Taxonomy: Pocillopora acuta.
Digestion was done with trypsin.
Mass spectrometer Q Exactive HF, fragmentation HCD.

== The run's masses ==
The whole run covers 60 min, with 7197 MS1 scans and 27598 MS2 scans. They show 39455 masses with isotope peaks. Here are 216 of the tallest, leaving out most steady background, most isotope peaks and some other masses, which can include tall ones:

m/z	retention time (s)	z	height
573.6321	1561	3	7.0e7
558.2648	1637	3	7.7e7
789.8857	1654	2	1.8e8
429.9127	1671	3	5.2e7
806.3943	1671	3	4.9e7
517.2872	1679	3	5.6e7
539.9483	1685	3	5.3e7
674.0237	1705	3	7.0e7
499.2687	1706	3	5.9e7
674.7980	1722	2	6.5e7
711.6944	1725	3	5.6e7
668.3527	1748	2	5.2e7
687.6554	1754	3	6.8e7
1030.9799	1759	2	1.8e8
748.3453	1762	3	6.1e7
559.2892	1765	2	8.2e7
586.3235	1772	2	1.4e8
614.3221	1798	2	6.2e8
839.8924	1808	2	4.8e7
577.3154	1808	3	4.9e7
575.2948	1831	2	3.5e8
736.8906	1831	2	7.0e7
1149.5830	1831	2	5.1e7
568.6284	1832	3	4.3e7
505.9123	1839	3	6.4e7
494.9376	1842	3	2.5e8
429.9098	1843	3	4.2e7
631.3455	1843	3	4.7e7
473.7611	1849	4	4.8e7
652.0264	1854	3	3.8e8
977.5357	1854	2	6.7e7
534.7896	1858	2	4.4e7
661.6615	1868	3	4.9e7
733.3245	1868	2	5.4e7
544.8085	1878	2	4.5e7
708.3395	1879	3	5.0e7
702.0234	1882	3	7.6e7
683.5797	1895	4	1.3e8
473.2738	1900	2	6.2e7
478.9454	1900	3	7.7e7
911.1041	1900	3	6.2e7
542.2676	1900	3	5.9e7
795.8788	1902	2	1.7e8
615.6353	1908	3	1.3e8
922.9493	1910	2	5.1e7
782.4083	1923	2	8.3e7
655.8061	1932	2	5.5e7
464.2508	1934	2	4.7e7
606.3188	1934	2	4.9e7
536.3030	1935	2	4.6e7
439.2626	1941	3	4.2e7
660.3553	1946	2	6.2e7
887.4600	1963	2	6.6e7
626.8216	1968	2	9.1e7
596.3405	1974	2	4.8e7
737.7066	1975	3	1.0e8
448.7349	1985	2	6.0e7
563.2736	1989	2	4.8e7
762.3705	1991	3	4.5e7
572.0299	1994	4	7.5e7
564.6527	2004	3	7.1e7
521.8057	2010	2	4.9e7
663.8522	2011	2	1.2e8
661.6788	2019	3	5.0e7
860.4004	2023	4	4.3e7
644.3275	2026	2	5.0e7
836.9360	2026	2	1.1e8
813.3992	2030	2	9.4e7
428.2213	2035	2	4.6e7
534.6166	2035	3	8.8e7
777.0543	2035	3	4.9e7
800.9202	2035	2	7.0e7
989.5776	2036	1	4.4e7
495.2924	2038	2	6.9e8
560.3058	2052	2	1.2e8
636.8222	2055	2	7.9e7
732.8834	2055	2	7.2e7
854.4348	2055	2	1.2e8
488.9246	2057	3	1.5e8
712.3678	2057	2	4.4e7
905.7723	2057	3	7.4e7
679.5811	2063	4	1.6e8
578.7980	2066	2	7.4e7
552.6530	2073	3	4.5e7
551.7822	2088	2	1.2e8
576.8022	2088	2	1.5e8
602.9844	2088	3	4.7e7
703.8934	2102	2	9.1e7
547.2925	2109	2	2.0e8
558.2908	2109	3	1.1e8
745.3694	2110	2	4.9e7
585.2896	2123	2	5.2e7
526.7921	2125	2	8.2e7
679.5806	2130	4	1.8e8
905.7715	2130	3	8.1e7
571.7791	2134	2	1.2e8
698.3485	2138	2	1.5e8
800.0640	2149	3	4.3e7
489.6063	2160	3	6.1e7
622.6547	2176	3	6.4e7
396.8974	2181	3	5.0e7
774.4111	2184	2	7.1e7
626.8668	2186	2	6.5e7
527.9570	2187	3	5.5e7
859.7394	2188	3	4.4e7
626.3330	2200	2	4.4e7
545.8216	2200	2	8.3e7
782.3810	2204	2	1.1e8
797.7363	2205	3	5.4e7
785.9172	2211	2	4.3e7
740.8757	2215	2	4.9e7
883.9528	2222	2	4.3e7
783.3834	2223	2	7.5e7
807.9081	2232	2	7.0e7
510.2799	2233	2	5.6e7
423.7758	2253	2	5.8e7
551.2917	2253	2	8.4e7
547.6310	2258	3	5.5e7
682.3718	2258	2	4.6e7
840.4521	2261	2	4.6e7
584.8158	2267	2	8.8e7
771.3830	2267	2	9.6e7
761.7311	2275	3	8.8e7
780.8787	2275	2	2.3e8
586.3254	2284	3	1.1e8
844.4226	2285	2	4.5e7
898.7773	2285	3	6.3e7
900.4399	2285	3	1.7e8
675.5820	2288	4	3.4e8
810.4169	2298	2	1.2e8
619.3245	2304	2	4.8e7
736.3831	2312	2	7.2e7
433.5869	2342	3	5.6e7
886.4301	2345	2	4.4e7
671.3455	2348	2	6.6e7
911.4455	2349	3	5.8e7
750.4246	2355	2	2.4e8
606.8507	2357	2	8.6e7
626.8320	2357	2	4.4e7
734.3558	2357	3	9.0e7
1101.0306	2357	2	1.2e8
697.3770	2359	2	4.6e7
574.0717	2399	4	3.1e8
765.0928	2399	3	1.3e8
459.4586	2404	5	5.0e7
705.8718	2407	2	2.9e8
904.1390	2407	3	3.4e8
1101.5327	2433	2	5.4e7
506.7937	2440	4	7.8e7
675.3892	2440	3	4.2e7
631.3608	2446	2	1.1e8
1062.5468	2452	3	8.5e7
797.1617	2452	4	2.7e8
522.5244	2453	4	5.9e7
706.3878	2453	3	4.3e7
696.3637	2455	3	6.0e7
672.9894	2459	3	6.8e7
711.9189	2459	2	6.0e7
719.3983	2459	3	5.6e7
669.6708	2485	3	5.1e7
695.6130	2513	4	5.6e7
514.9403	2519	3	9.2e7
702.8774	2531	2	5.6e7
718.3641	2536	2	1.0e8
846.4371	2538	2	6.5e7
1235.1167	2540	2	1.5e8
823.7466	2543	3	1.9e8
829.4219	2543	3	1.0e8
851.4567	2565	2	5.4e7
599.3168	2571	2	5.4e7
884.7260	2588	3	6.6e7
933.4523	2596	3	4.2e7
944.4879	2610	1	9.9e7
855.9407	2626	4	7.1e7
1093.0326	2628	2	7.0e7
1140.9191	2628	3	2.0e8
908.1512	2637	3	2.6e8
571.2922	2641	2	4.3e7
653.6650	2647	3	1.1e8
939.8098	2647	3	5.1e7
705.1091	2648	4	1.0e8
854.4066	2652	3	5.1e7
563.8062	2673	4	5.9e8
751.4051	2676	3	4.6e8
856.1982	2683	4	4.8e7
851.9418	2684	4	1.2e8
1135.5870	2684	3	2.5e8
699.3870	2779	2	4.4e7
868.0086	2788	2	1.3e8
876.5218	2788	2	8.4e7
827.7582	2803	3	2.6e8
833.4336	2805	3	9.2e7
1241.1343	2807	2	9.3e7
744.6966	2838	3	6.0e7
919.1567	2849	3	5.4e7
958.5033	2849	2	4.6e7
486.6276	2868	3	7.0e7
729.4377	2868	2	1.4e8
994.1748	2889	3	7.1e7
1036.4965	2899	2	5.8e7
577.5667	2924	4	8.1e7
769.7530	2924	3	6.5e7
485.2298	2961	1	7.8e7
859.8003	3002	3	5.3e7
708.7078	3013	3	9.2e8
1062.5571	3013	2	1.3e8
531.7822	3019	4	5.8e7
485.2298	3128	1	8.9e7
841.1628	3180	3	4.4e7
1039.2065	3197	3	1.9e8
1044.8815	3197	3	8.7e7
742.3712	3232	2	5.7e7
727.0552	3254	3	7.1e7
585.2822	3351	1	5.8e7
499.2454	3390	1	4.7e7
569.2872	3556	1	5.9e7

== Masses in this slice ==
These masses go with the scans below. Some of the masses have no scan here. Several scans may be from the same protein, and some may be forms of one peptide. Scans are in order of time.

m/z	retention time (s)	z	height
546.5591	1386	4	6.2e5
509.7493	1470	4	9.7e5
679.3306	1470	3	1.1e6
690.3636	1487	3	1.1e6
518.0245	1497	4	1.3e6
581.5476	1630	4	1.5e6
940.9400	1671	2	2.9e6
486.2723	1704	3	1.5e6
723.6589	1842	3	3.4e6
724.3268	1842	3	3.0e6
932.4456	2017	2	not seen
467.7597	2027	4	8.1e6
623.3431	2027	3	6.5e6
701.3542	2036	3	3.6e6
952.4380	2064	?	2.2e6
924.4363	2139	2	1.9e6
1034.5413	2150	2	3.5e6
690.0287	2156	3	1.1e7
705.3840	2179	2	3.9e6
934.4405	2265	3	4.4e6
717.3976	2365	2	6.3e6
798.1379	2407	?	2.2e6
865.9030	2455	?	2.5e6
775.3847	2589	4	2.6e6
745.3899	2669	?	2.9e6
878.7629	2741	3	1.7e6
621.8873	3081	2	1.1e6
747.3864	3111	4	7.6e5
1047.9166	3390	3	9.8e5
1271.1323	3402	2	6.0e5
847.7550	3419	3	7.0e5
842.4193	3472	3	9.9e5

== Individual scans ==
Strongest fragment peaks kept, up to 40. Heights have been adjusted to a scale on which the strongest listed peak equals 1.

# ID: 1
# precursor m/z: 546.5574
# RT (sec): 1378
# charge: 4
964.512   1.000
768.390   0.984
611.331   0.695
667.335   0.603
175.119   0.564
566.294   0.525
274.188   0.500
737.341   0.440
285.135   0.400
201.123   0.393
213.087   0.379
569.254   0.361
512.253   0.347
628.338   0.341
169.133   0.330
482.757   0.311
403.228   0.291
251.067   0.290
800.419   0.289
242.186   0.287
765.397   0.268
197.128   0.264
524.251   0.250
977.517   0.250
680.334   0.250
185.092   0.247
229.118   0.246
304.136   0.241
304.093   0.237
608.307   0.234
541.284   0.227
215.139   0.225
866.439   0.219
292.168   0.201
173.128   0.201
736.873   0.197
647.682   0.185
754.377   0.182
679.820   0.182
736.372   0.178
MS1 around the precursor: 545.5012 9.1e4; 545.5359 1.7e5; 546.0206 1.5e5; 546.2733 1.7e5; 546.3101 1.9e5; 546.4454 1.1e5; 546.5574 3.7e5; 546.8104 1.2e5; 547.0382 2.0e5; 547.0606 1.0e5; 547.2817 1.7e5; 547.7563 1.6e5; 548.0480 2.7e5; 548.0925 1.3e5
Peaks accounted for:
169.133 internal PV-CO
173.128 internal VT-CO
175.119 y1
197.128 internal PV
201.123 internal VT
229.118 internal EV
242.186 b2
274.188 y2
292.168 internal YK
403.228 y3
482.757 y8^2
566.294 y4
628.338 y10^2
647.682 y16^3
667.335 y5
736.372 y12^2
736.873 y12^2 13C
768.390 y6
800.419 y13^2
964.512 y8
Hits:
* LKEVLKSEYKPVTTYEVR isolated at M+1 [0.99]

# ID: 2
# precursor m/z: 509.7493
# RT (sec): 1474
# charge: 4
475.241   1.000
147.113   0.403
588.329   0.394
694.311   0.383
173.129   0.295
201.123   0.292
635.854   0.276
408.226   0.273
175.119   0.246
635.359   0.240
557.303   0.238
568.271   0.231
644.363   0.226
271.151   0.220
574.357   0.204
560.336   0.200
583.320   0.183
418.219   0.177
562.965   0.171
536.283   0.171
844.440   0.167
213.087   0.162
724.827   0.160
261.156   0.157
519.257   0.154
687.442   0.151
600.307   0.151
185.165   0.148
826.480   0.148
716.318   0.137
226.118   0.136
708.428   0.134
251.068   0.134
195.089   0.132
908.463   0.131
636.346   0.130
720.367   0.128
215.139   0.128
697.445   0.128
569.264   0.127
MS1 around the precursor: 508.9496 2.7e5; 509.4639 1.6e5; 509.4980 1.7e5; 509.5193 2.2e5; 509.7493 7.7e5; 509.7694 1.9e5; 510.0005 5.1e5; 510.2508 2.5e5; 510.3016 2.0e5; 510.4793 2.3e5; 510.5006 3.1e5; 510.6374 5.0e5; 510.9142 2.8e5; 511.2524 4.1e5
Peaks accounted for:
147.113 y1
261.156 y2
271.151 b2
408.226 y3
418.219 b3
475.241 b4
519.257 y4-NH3
536.283 y4
588.329 b5
694.311 b12^2
716.318 y12-NH3^2
724.827 y12^2
Hits:
* RNFGLC[Carbamidomethyl]TEHTGNLQFNK [0.99]

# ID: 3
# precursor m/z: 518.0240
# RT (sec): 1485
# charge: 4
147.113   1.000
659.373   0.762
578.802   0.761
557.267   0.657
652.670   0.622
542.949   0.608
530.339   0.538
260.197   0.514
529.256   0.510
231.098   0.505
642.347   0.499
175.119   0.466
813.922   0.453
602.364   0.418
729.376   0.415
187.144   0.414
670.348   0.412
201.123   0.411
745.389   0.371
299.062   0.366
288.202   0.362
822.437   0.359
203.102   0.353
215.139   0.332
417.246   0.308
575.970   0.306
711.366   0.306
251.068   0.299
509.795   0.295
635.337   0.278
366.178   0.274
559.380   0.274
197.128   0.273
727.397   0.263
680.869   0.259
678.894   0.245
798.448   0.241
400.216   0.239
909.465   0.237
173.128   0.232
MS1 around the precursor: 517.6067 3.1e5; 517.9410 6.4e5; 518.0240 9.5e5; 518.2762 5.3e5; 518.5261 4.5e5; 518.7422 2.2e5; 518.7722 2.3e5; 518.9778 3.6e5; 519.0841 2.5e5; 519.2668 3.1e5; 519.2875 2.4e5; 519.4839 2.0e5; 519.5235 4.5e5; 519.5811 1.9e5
Peaks accounted for:
147.113 y1
187.144 y3^2
197.128 b2-H2O
215.139 b2
260.197 y2
366.178 internal EVH
509.795 y9^2
542.949 y15^3
559.380 y5
575.970 y16^3
652.670 y18^3
680.869 y13^2
745.389 y14^2
813.922 y15^2
Hits:
* LTEVHEGLGDDSEKSVILK [0.99]

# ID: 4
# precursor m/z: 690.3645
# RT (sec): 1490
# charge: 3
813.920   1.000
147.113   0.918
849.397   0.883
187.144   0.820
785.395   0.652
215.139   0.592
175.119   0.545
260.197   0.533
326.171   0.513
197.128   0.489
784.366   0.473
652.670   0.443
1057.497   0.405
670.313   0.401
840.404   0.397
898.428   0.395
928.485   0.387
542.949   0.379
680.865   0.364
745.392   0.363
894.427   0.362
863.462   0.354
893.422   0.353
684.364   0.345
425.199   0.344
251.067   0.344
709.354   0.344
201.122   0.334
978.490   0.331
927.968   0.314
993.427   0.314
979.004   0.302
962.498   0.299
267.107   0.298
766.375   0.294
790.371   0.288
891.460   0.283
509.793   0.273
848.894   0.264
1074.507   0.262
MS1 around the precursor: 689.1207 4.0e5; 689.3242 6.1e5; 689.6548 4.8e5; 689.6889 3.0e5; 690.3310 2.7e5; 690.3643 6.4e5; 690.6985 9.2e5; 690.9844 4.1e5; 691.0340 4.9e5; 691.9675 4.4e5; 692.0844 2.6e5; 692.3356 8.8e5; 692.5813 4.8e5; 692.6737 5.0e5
Same neutral mass as scan 3, in a different charge state and at about the same time. The peaks in common include that scan's y1, y2, y3^2, y9^2, y13^2, y14^2, y15^2 and y18^3.
Peaks accounted for:
147.113 y1
187.144 y3^2
197.128 b2-H2O
215.139 b2
260.197 y2
267.107 internal HE
326.171 b3-H2O
509.793 y9^2
652.670 y18^3
680.865 y13^2
684.364 p-H2O^3
709.354 b6
745.392 y14^2
766.375 b7
790.371 b15-H2O^2
813.920 y15^2
840.404 b16-NH3^2
848.894 b16^2
863.462 y16^2
927.968 y17^2
978.490 y18^2
Hits:
* LTEVHEGLGDDSEKSVILK [0.99]

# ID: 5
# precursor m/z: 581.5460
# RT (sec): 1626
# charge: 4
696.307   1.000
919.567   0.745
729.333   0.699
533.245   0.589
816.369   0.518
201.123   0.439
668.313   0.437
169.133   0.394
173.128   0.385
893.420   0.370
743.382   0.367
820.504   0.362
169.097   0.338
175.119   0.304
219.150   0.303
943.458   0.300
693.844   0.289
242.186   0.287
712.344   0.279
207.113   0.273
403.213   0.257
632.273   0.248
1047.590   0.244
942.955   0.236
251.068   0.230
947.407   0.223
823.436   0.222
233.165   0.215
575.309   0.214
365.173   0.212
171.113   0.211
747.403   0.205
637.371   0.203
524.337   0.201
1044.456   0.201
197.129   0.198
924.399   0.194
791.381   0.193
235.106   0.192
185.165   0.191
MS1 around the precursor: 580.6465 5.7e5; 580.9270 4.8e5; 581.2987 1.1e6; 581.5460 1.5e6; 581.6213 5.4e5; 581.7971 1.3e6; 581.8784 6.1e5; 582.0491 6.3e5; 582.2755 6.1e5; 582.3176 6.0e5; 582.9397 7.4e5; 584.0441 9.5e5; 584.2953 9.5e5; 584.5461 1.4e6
Peaks accounted for:
169.097 b2
403.213 y7-H2O^2
637.371 y5
823.436 y7
893.420 y15^2
942.955 y16^2
943.458 y16^2 13C
Hits:
* APVGLVTDKIC[Carbamidomethyl]ETDADNTFKK isolated at M+1 [0.90]

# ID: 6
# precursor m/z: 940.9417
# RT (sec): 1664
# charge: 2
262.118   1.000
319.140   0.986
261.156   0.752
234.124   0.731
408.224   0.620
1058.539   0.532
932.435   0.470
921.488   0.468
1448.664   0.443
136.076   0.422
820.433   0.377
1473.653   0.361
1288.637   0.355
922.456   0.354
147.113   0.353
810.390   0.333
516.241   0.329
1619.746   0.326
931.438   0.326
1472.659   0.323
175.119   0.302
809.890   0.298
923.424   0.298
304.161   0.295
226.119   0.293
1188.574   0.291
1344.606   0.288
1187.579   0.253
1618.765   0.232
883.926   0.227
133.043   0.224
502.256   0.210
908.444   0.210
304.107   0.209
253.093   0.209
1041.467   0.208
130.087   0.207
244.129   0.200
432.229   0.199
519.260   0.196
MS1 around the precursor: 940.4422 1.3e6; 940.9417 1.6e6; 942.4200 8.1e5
Peaks accounted for:
130.087 y1-NH3
133.043 imm. C(cam)
147.113 y1
234.124 a2
244.129 y2-NH3
261.156 y2
262.118 b2
319.140 b3
408.224 y3
432.229 b4
519.260 y4-NH3
809.890 y14^2
810.390 y14^2 13C
820.433 y7
921.488 y8
931.438 p-H2O^2
1058.539 y9
1187.579 y10
1188.574 y10 13C
1288.637 y11
1344.606 b12
1448.664 y12
1472.659 b13
1473.653 b13 13C
1618.765 y14
1619.746 b14
Hits:
* NFGLC[Carbamidomethyl]TEHTGNLQFNK isolated at M+1 [0.99]

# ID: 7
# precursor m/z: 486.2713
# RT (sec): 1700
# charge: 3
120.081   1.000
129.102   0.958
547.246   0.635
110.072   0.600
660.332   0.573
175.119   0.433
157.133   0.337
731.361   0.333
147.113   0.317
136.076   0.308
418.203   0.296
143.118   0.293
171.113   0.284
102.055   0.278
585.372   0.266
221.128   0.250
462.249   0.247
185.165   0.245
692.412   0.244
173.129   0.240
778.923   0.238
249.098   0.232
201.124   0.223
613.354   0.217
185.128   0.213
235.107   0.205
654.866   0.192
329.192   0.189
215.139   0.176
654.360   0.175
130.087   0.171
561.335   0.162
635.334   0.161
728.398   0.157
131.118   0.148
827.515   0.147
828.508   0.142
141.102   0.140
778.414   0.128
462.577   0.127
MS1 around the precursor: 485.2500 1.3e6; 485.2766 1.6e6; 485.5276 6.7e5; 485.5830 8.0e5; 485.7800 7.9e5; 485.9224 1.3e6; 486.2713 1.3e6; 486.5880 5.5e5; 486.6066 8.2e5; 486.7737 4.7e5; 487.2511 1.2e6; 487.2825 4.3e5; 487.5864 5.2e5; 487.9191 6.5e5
Peaks accounted for:
102.055 imm. E
175.119 y1
418.203 y3
547.246 y4
613.354 b5
660.332 y5
731.361 y6
Hits:
* IKELEIALENER [0.99]

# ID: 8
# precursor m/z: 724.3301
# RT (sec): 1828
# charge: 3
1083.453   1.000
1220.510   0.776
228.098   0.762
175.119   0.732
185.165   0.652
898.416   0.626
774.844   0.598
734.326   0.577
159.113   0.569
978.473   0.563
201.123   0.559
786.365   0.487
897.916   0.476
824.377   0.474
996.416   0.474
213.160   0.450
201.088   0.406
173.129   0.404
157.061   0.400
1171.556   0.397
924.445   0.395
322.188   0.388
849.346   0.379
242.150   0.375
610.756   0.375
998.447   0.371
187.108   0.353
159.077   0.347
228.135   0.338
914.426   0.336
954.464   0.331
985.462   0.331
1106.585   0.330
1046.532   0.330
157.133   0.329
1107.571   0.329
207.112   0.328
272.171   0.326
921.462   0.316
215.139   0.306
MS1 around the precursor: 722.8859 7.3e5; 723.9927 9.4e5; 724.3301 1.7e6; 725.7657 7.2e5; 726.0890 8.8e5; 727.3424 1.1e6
Peaks accounted for:
157.061 b2-H2O
175.119 y1
228.098 b3-H2O
610.756 y10^2
734.326 y6
774.844 y13^2
824.377 y14^2
849.346 y7
897.916 y15^2
898.416 y15^2 13C
996.416 y8
1083.453 y9
1220.510 y10
Hits:
* SSAEFVSLQHSFDAAC[Carbamidomethyl]QER isolated at M+2 [0.99]

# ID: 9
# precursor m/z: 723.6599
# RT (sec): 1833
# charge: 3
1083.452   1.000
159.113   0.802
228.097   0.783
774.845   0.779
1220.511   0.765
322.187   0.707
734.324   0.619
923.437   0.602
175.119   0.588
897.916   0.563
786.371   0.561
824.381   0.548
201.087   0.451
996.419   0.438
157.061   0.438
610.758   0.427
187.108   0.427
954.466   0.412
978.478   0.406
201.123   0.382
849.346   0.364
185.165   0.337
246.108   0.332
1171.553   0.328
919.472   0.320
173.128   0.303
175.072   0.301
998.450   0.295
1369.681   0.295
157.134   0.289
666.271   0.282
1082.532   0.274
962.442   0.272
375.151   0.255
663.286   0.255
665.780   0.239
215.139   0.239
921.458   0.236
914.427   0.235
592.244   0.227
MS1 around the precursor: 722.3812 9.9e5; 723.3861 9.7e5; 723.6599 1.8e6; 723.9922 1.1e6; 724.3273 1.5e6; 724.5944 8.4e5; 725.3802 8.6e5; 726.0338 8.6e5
Peaks accounted for:
157.061 b2-H2O
159.113 internal VS-CO
173.128 internal SL-CO
175.072 b2
175.119 y1
187.108 internal VS
201.087 internal AE
201.123 internal SL
228.097 b3-H2O
246.108 b3
375.151 b4
592.244 y4
610.758 y10^2
663.286 y5
665.780 y11-H2O^2
666.271 y11-NH3^2
734.324 y6
774.845 y13^2
824.381 y14^2
849.346 y7
897.916 y15^2
962.442 y16^2
996.419 y8
1083.452 y9
1220.511 y10
Hits:
* SSAEFVSLQHSFDAAC[Carbamidomethyl]QER [0.99]

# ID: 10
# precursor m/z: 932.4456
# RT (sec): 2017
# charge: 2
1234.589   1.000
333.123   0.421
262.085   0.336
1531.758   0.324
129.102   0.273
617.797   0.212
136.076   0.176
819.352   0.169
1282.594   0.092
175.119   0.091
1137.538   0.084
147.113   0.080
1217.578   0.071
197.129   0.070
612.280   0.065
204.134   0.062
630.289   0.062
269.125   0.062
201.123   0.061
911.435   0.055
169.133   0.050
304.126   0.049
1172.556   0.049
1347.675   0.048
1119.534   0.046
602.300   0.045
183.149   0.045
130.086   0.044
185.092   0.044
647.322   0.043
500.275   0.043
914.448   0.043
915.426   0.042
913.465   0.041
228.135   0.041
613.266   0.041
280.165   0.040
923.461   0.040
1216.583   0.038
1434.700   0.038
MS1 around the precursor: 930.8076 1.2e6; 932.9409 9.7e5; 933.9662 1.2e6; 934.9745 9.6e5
Peaks accounted for:
175.119 y1
185.092 internal PS
201.123 internal SI
262.085 b2
269.125 b3-CH4SO
333.123 b3
602.300 a6
612.280 b6-H2O
613.266 b6-NH3
617.797 y10^2
630.289 b6
911.435 y7
1119.534 y9-H2O
1137.538 y9
1216.583 y10-H2O
1234.589 y10
1347.675 y11
1434.700 y12
1531.758 y13
Hits:
* M[Oxidation]NAPSIPPENFTC[Carbamidomethyl]LTR [0.90]

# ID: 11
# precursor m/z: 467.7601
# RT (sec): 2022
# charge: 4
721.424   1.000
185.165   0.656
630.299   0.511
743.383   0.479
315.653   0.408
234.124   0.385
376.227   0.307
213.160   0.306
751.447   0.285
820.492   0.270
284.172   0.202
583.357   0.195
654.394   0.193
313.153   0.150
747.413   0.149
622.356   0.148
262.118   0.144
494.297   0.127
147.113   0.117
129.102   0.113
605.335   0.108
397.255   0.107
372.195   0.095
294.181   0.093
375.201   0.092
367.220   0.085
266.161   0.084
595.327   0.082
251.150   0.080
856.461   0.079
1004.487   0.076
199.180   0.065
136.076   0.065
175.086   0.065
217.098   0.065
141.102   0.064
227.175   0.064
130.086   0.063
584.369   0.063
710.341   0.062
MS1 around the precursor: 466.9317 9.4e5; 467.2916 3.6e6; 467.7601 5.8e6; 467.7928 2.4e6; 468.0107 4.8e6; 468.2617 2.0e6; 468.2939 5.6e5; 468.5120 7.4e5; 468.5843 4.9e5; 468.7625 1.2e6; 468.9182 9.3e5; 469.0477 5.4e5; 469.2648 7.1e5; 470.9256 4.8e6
Peaks accounted for:
129.102 y1-H2O
130.086 y1-NH3
147.113 y1
234.124 a2
262.118 b2
266.161 y2-H2O
284.172 y2
367.220 y7-H2O^2
375.201 b3
376.227 y7^2
397.255 y3
583.357 y5
630.299 internal PNRFD
654.394 y6
743.383 internal PNRFDI
747.413 y13^2
751.447 y7
1004.487 b8
Hits:
* NFIPNRFDIPASVIHK [0.99]

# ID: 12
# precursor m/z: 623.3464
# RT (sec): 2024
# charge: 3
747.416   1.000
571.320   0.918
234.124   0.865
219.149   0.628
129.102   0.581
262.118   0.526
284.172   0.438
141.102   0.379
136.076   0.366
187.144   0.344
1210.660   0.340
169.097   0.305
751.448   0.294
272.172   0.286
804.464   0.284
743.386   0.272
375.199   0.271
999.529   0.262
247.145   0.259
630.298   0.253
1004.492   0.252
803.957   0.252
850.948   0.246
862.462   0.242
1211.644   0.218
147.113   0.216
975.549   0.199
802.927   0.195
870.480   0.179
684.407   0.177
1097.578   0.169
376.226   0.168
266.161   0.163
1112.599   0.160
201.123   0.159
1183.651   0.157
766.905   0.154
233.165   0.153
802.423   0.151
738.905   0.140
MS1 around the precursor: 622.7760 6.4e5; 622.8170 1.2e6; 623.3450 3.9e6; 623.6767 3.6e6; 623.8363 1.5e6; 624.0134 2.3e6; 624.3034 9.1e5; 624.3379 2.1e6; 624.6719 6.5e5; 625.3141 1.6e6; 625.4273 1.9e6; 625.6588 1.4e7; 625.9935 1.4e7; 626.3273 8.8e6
Same neutral mass as scan 11, in a different charge state and at about the same time. The peaks in common include that scan's b2, b3, b8, y1, y2, y7, y7^2 and y13^2.
Peaks accounted for:
129.102 y1-H2O
147.113 y1
234.124 a2
262.118 b2
266.161 y2-H2O
284.172 y2
375.199 b3
376.226 y7^2
630.298 internal PNRFD
738.905 y13-NH3^2
743.386 internal PNRFDI
747.416 y13^2
751.448 y7
803.957 y14^2
804.464 y14^2 13C
1004.492 b8
Hits:
* NFIPNRFDIPASVIHK [0.90]

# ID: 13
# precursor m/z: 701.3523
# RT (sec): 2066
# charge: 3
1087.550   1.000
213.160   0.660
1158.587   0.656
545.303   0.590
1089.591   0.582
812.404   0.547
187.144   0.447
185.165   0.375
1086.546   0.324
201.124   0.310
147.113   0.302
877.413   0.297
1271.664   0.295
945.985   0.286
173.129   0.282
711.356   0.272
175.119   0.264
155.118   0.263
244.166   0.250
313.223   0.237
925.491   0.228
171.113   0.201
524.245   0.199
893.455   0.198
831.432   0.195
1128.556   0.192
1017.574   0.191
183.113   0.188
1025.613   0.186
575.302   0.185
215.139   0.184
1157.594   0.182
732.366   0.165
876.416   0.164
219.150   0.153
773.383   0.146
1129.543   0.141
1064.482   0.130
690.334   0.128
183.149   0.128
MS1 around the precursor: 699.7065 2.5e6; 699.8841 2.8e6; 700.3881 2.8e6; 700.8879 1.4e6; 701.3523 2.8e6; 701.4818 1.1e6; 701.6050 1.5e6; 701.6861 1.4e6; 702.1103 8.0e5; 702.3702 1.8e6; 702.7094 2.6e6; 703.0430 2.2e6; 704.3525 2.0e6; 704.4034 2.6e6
Peaks accounted for:
175.119 y1
711.356 y6
773.383 b16-NH3^2
812.404 y7
925.491 y8
1064.482 b11
Hits:
* VGPQHQAGSDSLLTGNAFFR [0.90]
Looks chimeric with: KLAPIWDELGEK (2+, m/z 699.88): y1 147.113, b3 313.223, y5 575.302, y6 690.334, y7 876.416, y9 1086.546, y10 1157.594

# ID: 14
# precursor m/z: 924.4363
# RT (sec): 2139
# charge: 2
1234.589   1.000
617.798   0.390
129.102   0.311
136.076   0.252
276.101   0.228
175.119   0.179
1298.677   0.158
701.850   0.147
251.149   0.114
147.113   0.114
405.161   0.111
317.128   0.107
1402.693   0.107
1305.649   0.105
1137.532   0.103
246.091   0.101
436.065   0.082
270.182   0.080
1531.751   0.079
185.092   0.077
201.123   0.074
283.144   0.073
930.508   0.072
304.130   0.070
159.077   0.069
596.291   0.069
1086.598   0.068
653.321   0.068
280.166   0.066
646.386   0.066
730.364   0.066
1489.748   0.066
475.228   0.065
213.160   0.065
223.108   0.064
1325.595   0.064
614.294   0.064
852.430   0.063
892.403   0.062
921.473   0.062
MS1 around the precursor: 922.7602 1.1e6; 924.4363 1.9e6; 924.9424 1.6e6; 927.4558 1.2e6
Against scan 10, this peptide measures about 16.02 Da lighter. The peaks in common include that scan's y1, y9, y10, y10^2 and y13.
Peaks accounted for:
175.119 y1
185.092 internal PS
201.123 internal SI
246.091 b2
317.128 b3
596.291 b6-H2O
614.294 b6
617.798 y10^2
1137.532 y9
1234.589 y10
1531.751 y13
Hits:
* MNAPSIPPENFTC[Carbamidomethyl]LTR [0.90]

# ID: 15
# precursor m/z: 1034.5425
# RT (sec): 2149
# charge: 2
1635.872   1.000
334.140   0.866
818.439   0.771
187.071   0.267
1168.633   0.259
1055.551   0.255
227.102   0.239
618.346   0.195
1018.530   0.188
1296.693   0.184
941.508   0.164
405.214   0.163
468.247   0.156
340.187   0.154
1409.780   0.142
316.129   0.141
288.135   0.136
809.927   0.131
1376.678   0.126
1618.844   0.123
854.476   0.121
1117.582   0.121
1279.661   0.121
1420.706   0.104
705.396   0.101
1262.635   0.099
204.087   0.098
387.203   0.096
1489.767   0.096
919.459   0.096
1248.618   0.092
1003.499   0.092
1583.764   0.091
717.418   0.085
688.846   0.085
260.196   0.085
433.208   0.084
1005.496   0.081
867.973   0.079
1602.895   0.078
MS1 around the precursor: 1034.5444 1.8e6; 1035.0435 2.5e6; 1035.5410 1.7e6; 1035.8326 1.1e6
Peaks accounted for:
187.071 b2
227.102 internal PE
260.196 y2
316.129 b3-H2O
334.140 b3
340.187 internal PEL
405.214 a4
433.208 b4
468.247 internal PELQ
618.346 y5
705.396 y12^2
717.418 y6
809.927 y14-NH3^2
818.439 y14^2
854.476 y7
867.973 y15^2
941.508 y8
1055.551 y9
1168.633 y10
1279.661 y11-NH3
1296.693 y11
1409.780 y12
1618.844 y14-NH3
1635.872 y14
Hits:
* EGFVPELQLNSHVTEQLK [0.99]

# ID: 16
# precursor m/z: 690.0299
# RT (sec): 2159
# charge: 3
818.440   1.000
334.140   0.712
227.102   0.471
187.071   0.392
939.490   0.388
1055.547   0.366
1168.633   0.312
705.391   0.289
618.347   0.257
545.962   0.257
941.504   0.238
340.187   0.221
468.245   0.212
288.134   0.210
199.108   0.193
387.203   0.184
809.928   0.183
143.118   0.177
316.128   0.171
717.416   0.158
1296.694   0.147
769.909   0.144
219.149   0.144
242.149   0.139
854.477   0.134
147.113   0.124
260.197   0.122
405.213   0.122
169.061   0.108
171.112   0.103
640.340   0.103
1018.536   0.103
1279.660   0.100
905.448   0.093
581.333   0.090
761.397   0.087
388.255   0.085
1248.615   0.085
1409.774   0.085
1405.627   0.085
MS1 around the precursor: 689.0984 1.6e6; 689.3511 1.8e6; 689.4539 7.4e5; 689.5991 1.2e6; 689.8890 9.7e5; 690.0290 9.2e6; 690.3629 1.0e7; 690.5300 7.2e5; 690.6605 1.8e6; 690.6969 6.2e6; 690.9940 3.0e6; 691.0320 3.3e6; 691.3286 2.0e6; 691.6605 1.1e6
Same neutral mass as scan 15, at another charge and at about the same time. Recurring here: scan 15's y7, y8, y9, y10, y11, y12, y12^2 and y14^2.
Peaks accounted for:
147.113 y1
169.061 b2-H2O
187.071 b2
199.108 internal PE-CO
227.102 internal PE
242.149 internal LQ
260.197 y2
316.128 b3-H2O
334.140 b3
340.187 internal PEL
388.255 y3
468.245 internal PELQ
581.333 internal PELQL
618.347 y5
640.340 y11-NH3^2
705.391 y12^2
717.416 y6
761.397 y13-NH3^2
769.909 y13^2
809.928 y14-NH3^2
818.440 y14^2
854.477 y7
941.504 y8
1055.547 y9
1168.633 y10
1279.660 y11-NH3
1296.694 y11
1409.774 y12
Hits:
* EGFVPELQLNSHVTEQLK [0.99]

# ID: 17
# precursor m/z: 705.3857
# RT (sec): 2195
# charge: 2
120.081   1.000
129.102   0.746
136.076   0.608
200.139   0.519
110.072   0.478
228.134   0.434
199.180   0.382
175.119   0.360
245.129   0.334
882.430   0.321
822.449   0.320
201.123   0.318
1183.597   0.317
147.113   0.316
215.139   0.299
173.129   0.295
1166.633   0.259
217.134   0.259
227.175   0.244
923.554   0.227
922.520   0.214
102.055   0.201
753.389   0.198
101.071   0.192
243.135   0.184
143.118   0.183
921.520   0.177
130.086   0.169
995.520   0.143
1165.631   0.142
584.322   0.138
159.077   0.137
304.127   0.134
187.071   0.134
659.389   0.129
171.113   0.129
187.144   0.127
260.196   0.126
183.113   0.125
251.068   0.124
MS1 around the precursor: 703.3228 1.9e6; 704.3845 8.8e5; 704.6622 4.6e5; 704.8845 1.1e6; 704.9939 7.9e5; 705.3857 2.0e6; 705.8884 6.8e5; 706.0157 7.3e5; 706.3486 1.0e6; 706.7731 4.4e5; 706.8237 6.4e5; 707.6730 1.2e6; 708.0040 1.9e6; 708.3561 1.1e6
Peaks accounted for:
101.071 imm. Q
102.055 imm. E
136.076 imm. Y
175.119 y1
199.180 a2
227.175 b2
753.389 y6
882.430 y7
995.520 y8
1183.597 y10
Hits:
* LLSTIESYISQR [0.90]

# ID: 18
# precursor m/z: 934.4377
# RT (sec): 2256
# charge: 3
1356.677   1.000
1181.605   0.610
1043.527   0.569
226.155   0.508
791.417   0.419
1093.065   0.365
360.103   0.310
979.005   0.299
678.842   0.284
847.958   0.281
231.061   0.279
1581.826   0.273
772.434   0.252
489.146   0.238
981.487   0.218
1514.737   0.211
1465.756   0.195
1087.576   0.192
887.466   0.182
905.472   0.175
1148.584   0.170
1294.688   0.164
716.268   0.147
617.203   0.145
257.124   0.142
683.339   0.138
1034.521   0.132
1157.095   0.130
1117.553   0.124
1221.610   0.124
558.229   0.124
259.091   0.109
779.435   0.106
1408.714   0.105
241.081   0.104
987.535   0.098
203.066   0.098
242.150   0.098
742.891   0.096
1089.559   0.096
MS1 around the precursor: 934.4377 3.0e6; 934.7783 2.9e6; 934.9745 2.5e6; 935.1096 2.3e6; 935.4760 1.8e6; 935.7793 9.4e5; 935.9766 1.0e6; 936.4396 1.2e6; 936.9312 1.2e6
Peaks accounted for:
203.066 a2
226.155 internal PK
231.061 b2
241.081 internal EE-H2O
242.150 internal QL
257.124 internal QQ
259.091 internal EE
360.103 b3
489.146 b4
617.203 b5
678.842 y12^2
716.268 b6
742.891 y13^2
772.434 y6
791.417 y14^2
847.958 y15^2
887.466 y7
905.472 y16^2
979.005 y17^2
1034.521 y18-H2O^2
1043.527 y18^2
1087.576 y9
1093.065 y19^2
1148.584 y20-NH3^2
1157.095 y20^2
1221.610 y21^2
1356.677 y12
1581.826 y14
Hits:
* DDEEQVEFDLPKPGDTVDQQLLDR [0.99]

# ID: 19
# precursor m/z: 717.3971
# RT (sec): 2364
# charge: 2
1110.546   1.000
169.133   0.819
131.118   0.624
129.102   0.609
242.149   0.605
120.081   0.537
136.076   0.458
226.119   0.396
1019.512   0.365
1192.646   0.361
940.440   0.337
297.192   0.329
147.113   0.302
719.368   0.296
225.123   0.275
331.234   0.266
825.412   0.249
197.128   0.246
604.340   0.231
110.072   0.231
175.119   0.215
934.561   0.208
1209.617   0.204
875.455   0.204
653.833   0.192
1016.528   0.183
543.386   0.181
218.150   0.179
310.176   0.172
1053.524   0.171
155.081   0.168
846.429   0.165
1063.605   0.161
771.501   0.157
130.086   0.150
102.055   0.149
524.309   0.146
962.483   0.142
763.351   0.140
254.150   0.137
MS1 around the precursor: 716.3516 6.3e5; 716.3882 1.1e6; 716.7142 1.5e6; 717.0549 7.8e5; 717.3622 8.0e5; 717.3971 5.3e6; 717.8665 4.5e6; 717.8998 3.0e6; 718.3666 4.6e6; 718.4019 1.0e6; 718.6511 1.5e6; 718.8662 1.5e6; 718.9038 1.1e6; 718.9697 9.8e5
Peaks accounted for:
102.055 imm. E
129.102 y1-H2O
130.086 y1-NH3
136.076 imm. Y
147.113 y1
218.150 y2
225.123 b2-NH3
242.149 b2
331.234 y3
543.386 y5
771.501 y7
934.561 y8
1063.605 y9
1192.646 y10
Hits:
* LQEEYDILVLAK [0.99]
Looks chimeric with: DKGVEVFALGIGSGVDTSQLR (3+, m/z 716.72): y1 175.119, y5 604.340, y6 719.368, y8 875.455, y9 962.483, y10 1019.512

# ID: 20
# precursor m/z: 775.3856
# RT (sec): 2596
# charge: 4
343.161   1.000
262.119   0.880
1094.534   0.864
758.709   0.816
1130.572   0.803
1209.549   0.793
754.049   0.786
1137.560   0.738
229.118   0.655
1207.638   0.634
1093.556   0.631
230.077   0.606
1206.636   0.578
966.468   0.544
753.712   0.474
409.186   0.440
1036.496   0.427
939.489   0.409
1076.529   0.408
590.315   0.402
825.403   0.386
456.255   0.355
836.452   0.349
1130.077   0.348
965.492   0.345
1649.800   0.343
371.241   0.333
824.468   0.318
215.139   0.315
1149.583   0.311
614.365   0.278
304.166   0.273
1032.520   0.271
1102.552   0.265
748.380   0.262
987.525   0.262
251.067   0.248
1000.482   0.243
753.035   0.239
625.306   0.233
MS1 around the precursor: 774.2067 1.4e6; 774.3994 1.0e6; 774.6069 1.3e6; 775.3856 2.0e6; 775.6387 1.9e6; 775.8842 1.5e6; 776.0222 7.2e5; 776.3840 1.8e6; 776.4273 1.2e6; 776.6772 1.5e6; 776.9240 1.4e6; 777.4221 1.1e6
Peaks accounted for:
262.119 b2
304.166 internal FVG
371.241 y3
409.186 b3
614.365 y5
625.306 internal PNGNNK
758.709 y20^3
825.403 y14^2
987.525 y8
1076.529 b10-NH3
1093.556 b10
1102.552 y9
1137.560 y20^2
1649.800 y14
Hits:
* FNFFVGLPNGNNKPFMTADMEIKDVPR [0.90]

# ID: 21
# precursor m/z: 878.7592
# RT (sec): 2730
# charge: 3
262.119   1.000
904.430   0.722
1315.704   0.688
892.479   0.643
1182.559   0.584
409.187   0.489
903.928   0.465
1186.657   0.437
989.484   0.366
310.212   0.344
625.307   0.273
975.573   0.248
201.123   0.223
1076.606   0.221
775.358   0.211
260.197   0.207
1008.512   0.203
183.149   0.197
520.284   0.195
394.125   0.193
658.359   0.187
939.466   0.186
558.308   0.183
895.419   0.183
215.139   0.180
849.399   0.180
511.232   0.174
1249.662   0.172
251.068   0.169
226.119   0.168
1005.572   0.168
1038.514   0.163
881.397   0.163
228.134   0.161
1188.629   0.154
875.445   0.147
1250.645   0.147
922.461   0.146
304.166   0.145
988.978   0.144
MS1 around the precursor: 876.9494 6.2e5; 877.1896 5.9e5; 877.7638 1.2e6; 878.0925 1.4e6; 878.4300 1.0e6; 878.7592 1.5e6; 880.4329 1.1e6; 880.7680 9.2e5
Peaks accounted for:
260.197 y2
262.119 b2
304.166 internal FVG
409.187 b3
520.284 y4
625.307 internal PNGNNK
895.419 y16-NH3^2
903.928 y16^2
904.430 b16-NH3^2
988.978 y18^2
989.484 y18^2 13C
1038.514 y19^2
1182.559 y10
Hits:
* FNFFVGLPNGNNKPFMTADMEIK isolated at M+3 [0.50]
* FNFFVGLPN[Deamidated]GNNKPFMTADMEIK isolated at M+2 [0.25]
* FNFFVGLPNGN[Deamidated]NKPFMTADMEIK isolated at M+2 [0.05]
* FNFFVGLPNGNN[Deamidated]KPFMTADMEIK isolated at M+2 [0.05]
The 1 Da shift has two readings: isotope or deamidation.

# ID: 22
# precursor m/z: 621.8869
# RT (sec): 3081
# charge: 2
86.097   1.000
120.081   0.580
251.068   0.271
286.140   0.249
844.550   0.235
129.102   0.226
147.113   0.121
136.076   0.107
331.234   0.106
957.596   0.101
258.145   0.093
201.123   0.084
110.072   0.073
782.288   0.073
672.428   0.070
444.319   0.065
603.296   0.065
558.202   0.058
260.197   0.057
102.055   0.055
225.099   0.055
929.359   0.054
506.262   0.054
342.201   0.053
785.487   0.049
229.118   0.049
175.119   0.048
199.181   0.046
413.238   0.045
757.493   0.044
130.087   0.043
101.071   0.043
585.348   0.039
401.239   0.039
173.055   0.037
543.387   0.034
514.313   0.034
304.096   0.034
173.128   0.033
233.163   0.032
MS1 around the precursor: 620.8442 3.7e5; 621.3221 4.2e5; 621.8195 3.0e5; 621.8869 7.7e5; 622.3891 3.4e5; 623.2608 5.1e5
Peaks accounted for:
86.097 imm. L/I
129.102 y1-H2O
130.087 y1-NH3
147.113 y1
173.055 b2
173.128 internal IS-CO
201.123 internal IS
258.145 a3
260.197 y2
286.140 b3
331.234 y3
401.239 internal STIV
444.319 y4
543.387 y5
844.550 y8
Hits:
* DGLISTIVIALK [0.50]
* DGLISTLVIALK [0.50]
Leucine and isoleucine cannot be told apart here.

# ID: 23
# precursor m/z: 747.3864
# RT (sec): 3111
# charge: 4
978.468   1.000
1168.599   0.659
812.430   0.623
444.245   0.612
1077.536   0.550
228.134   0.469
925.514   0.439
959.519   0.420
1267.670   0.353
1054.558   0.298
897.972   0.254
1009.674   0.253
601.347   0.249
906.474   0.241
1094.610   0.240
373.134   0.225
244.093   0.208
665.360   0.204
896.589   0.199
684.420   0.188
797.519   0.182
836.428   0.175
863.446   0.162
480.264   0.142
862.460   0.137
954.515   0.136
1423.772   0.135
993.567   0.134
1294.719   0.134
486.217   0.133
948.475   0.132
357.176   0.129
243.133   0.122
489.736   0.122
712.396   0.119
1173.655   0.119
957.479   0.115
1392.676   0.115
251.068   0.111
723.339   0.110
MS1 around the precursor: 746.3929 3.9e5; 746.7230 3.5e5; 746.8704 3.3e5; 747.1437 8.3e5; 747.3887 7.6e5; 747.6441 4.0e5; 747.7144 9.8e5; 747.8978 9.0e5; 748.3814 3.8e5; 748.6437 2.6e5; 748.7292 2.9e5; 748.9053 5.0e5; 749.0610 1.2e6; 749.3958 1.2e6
Peaks accounted for:
244.093 internal GDA
357.176 internal LGDA
444.245 y4
480.264 y9^2
489.736 b8^2
601.347 b5
862.460 y8
863.446 b7
897.972 y17^2
948.475 b17-NH3^2
954.515 y18^2
959.519 y9
978.468 b8
1077.536 b9
1173.655 y11
Hits:
* RPYLAFDDVLGDALQHTLPSFALPAEK isolated at M+2 [0.70]
* RPYLAFDDVLGDALQ[Deamidated]HTLPSFALPAEK isolated at M+1 [0.15]
The 1 Da shift has two readings: isotope or deamidation.

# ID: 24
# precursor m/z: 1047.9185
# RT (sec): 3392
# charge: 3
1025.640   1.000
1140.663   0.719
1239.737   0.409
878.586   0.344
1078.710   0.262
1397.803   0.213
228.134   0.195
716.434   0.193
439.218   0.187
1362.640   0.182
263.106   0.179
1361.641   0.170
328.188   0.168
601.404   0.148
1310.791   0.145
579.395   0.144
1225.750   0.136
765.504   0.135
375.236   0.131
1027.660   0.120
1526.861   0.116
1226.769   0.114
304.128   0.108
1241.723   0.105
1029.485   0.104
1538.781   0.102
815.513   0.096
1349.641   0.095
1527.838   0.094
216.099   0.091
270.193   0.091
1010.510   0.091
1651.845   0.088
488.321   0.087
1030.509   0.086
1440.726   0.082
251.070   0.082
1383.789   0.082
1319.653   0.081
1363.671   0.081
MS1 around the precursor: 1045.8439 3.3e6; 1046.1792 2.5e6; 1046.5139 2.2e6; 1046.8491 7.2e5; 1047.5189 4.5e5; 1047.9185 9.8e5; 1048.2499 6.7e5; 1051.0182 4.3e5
Peaks accounted for:
270.193 b2
328.188 internal LVD
375.236 y3
488.321 y4
579.395 b5
601.404 y5
716.434 y6
765.504 b7
815.513 y7
878.586 b8
1025.640 y9
1078.710 b10
1140.663 y10
1225.750 b11
1239.737 y11
1310.791 y12
1383.789 b13
1397.803 y13
1526.861 y14
Hits:
* RIPVISVISIM[Oxidation]GTTEESAVDPLVDILSIR isolated at M+2 [0.99]

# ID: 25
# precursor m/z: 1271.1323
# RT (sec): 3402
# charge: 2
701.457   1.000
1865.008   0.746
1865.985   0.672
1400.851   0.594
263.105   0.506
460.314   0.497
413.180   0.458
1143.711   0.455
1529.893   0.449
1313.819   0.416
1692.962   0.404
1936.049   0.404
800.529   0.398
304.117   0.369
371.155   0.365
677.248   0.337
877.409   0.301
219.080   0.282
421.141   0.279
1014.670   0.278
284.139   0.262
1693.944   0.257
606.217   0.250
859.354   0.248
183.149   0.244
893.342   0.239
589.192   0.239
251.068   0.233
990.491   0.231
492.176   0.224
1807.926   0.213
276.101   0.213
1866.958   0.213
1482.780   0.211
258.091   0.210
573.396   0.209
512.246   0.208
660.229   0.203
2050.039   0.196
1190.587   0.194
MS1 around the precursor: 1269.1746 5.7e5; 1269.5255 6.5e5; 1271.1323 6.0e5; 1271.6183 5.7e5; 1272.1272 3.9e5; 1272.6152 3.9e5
Peaks accounted for:
219.080 b2
421.141 b4
460.314 y4
492.176 b5
573.396 y5
589.192 b6-NH3
606.217 b6
660.229 b7-NH3
677.248 b7
701.457 y7
800.529 y8
1014.670 y10
1143.711 y11
1313.819 y13
1400.851 y14
1529.893 y15
1692.962 y16
1865.008 y18
1936.049 y19
2050.039 y20
Hits:
* AM[Oxidation]SDANAGDYESGIETLVGAISLIK [0.90]

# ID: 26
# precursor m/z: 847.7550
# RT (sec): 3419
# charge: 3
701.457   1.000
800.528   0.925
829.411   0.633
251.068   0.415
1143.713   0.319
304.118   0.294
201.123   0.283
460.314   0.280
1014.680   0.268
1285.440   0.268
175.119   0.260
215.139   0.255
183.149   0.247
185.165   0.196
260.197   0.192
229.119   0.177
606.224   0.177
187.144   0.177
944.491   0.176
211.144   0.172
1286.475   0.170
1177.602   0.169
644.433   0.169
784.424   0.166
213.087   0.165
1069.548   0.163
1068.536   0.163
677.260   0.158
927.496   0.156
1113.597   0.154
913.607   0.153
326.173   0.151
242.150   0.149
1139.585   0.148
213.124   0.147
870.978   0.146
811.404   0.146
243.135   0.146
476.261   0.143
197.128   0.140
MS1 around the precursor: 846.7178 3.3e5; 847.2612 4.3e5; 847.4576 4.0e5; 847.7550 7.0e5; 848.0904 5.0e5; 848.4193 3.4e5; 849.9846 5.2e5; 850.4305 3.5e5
Same neutral mass as scan 25, in a different charge state and at about the same time. Recurring here: scan 25's b6, b7, y4, y7, y8 and y11.
Peaks accounted for:
187.144 y3^2
242.150 internal GAI
260.197 y2
460.314 y4
606.224 b6
644.433 y6
677.260 b7
701.457 y7
800.528 y8
913.607 y9
1143.713 y11
1285.440 b13
Hits:
* AM[Oxidation]SDANAGDYESGIETLVGAISLIK [0.90]

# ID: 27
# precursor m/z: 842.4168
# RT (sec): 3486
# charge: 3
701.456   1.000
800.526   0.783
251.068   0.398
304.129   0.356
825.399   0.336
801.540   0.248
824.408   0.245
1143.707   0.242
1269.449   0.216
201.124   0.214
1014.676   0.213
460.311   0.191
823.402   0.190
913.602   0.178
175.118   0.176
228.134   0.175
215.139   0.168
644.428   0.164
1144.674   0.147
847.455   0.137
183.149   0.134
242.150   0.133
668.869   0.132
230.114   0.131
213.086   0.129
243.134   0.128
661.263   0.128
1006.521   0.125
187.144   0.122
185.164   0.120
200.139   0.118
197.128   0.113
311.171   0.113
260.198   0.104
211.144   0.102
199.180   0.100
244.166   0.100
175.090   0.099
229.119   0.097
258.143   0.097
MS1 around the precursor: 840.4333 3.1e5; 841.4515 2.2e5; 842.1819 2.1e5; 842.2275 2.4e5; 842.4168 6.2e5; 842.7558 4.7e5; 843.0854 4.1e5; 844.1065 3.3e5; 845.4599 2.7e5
Relative to scan 26, the neutral mass is about 16.01 Da lighter. The peaks in common include scan 26's y2, y3^2, y4, y6, y7, y8, y9 and y11. Shifted by that mass: scan 26's b13 to 1269.449.
Peaks accounted for:
175.090 a2
187.144 y3^2
228.134 internal VGA
242.150 internal GAI
258.143 internal SGI
260.198 y2
460.311 y4
644.428 y6
661.263 b7
701.456 y7
800.526 y8
913.602 y9
1143.707 y11
1269.449 b13
Hits:
* AMSDANAGDYESGIETLVGAISLIK [0.90]

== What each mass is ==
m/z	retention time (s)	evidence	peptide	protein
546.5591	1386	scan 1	LKEVLKSEYKPVTTYEVR isolated at M+1	Uncharacterized protein (A0A3M6V481)
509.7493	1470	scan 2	RNFGLC[Carbamidomethyl]TEHTGNLQFNK	SUEL-type lectin domain-containing protein (A0A3M6UBL7)
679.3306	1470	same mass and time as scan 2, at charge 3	RNFGLC[Carbamidomethyl]TEHTGNLQFNK	SUEL-type lectin domain-containing protein (A0A3M6UBL7)
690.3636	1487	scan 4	LTEVHEGLGDDSEKSVILK	Uncharacterized protein (A0AAU9WT10)
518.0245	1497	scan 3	LTEVHEGLGDDSEKSVILK	Uncharacterized protein (A0AAU9WT10)
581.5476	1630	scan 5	APVGLVTDKIC[Carbamidomethyl]ETDADNTFKK isolated at M+1	SUEL-type lectin domain-containing protein (A0A3M6UBL7)
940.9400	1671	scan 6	NFGLC[Carbamidomethyl]TEHTGNLQFNK isolated at M+1	SUEL-type lectin domain-containing protein (A0A3M6UBL7)
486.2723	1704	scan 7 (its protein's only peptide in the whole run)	IKELEIALENER	Ubiquitin-like modifier-activating enzyme 5 (A0A3M6UK66) (rests on one peptide)
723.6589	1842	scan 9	SSAEFVSLQHSFDAAC[Carbamidomethyl]QER	Uncharacterized protein (A0A3M6V481)
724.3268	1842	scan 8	SSAEFVSLQHSFDAAC[Carbamidomethyl]QER isolated at M+2	Uncharacterized protein (A0A3M6V481)
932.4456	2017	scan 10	M[Oxidation]NAPSIPPENFTC[Carbamidomethyl]LTR	Malate dehydrogenase (A0A3M6U9A5)
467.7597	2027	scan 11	NFIPNRFDIPASVIHK	Uncharacterized protein (A0AAU9WT10)
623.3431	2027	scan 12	NFIPNRFDIPASVIHK	Uncharacterized protein (A0AAU9WT10)
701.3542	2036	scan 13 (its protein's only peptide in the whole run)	VGPQHQAGSDSLLTGNAFFR	poly(A)-specific ribonuclease (A0A3M6V5Z4) (rests on one peptide)
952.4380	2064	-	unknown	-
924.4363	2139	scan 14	MNAPSIPPENFTC[Carbamidomethyl]LTR	Malate dehydrogenase (A0A3M6U9A5)
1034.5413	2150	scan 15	EGFVPELQLNSHVTEQLK	Uncharacterized protein (A0AAU9WT10)
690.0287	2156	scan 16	EGFVPELQLNSHVTEQLK	Uncharacterized protein (A0AAU9WT10)
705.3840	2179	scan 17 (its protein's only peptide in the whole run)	LLSTIESYISQR	Protein kinase domain-containing protein (A0A3M6TV06) (rests on one peptide)
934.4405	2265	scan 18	DDEEQVEFDLPKPGDTVDQQLLDR	SUEL-type lectin domain-containing protein (A0A3M6UBL7)
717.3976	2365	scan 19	LQEEYDILVLAK	Uncharacterized protein (A0A3M6V481)
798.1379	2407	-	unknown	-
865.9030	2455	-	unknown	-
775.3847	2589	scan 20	FNFFVGLPNGNNKPFMTADMEIKDVPR	Uncharacterized protein (A0AAU9WT10)
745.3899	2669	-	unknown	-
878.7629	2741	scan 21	FNFFVGLPNGNNKPFMTADMEIK isolated at M+3 (uncertain)	Uncharacterized protein (A0AAU9WT10)
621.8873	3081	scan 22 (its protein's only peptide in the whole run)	DGLISTIVIALK (I or L uncertain)	Ataxin 2 SM domain-containing protein (A0A3M6UC45) (rests on one peptide)
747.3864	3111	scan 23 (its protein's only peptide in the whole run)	RPYLAFDDVLGDALQHTLPSFALPAEK isolated at M+2 (uncertain)	Protein kinase domain-containing protein (A0A3M6TV06) (rests on one peptide)
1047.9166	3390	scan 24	RIPVISVISIM[Oxidation]GTTEESAVDPLVDILSIR isolated at M+2	Uncharacterized protein (A0AAU9WT10)
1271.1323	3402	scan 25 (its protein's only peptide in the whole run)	AM[Oxidation]SDANAGDYESGIETLVGAISLIK	Cleavage and polyadenylation specificity factor subunit 6 (A0A3M6UGH2) (rests on one peptide)
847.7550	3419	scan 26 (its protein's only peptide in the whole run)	AM[Oxidation]SDANAGDYESGIETLVGAISLIK	Cleavage and polyadenylation specificity factor subunit 6 (A0A3M6UGH2) (rests on one peptide)
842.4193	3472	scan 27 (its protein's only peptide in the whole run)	AMSDANAGDYESGIETLVGAISLIK	Cleavage and polyadenylation specificity factor subunit 6 (A0A3M6UGH2) (rests on one peptide)

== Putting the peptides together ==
- Scans 1, 8, 9 and 19: 3 peptides of Uncharacterized protein (pdam_00014282, A0A3M6V481, Pocillopora damicornis). These scans cover residues 1700-1718, 1806-1817 and 1902-1919 of its 2086 residues.
- Scans 2, 5, 6 and 18: 4 peptides of SUEL-type lectin domain-containing protein (pdam_00018895, A0A3M6UBL7, Pocillopora damicornis). These scans cover residues 194-210, 1734-1757 and 1909-1929 of its 2021 residues.
- Scans 3, 4, 11, 12, 15, 16, 20, 21 and 24: 6 peptides of Uncharacterized protein (PMEA_00011938, A0AAU9WT10, Pocillopora meandrina). These scans cover residues 357-385, 423-440, 817-843, 887-905 and 1096-1111 of its 1394 residues.
- Scans 17 and 23: 2 peptides of Protein kinase domain-containing protein (pdam_00014025, A0A3M6TV06, Pocillopora damicornis). These scans cover residues 173-184 and 229-255 of its 1098 residues.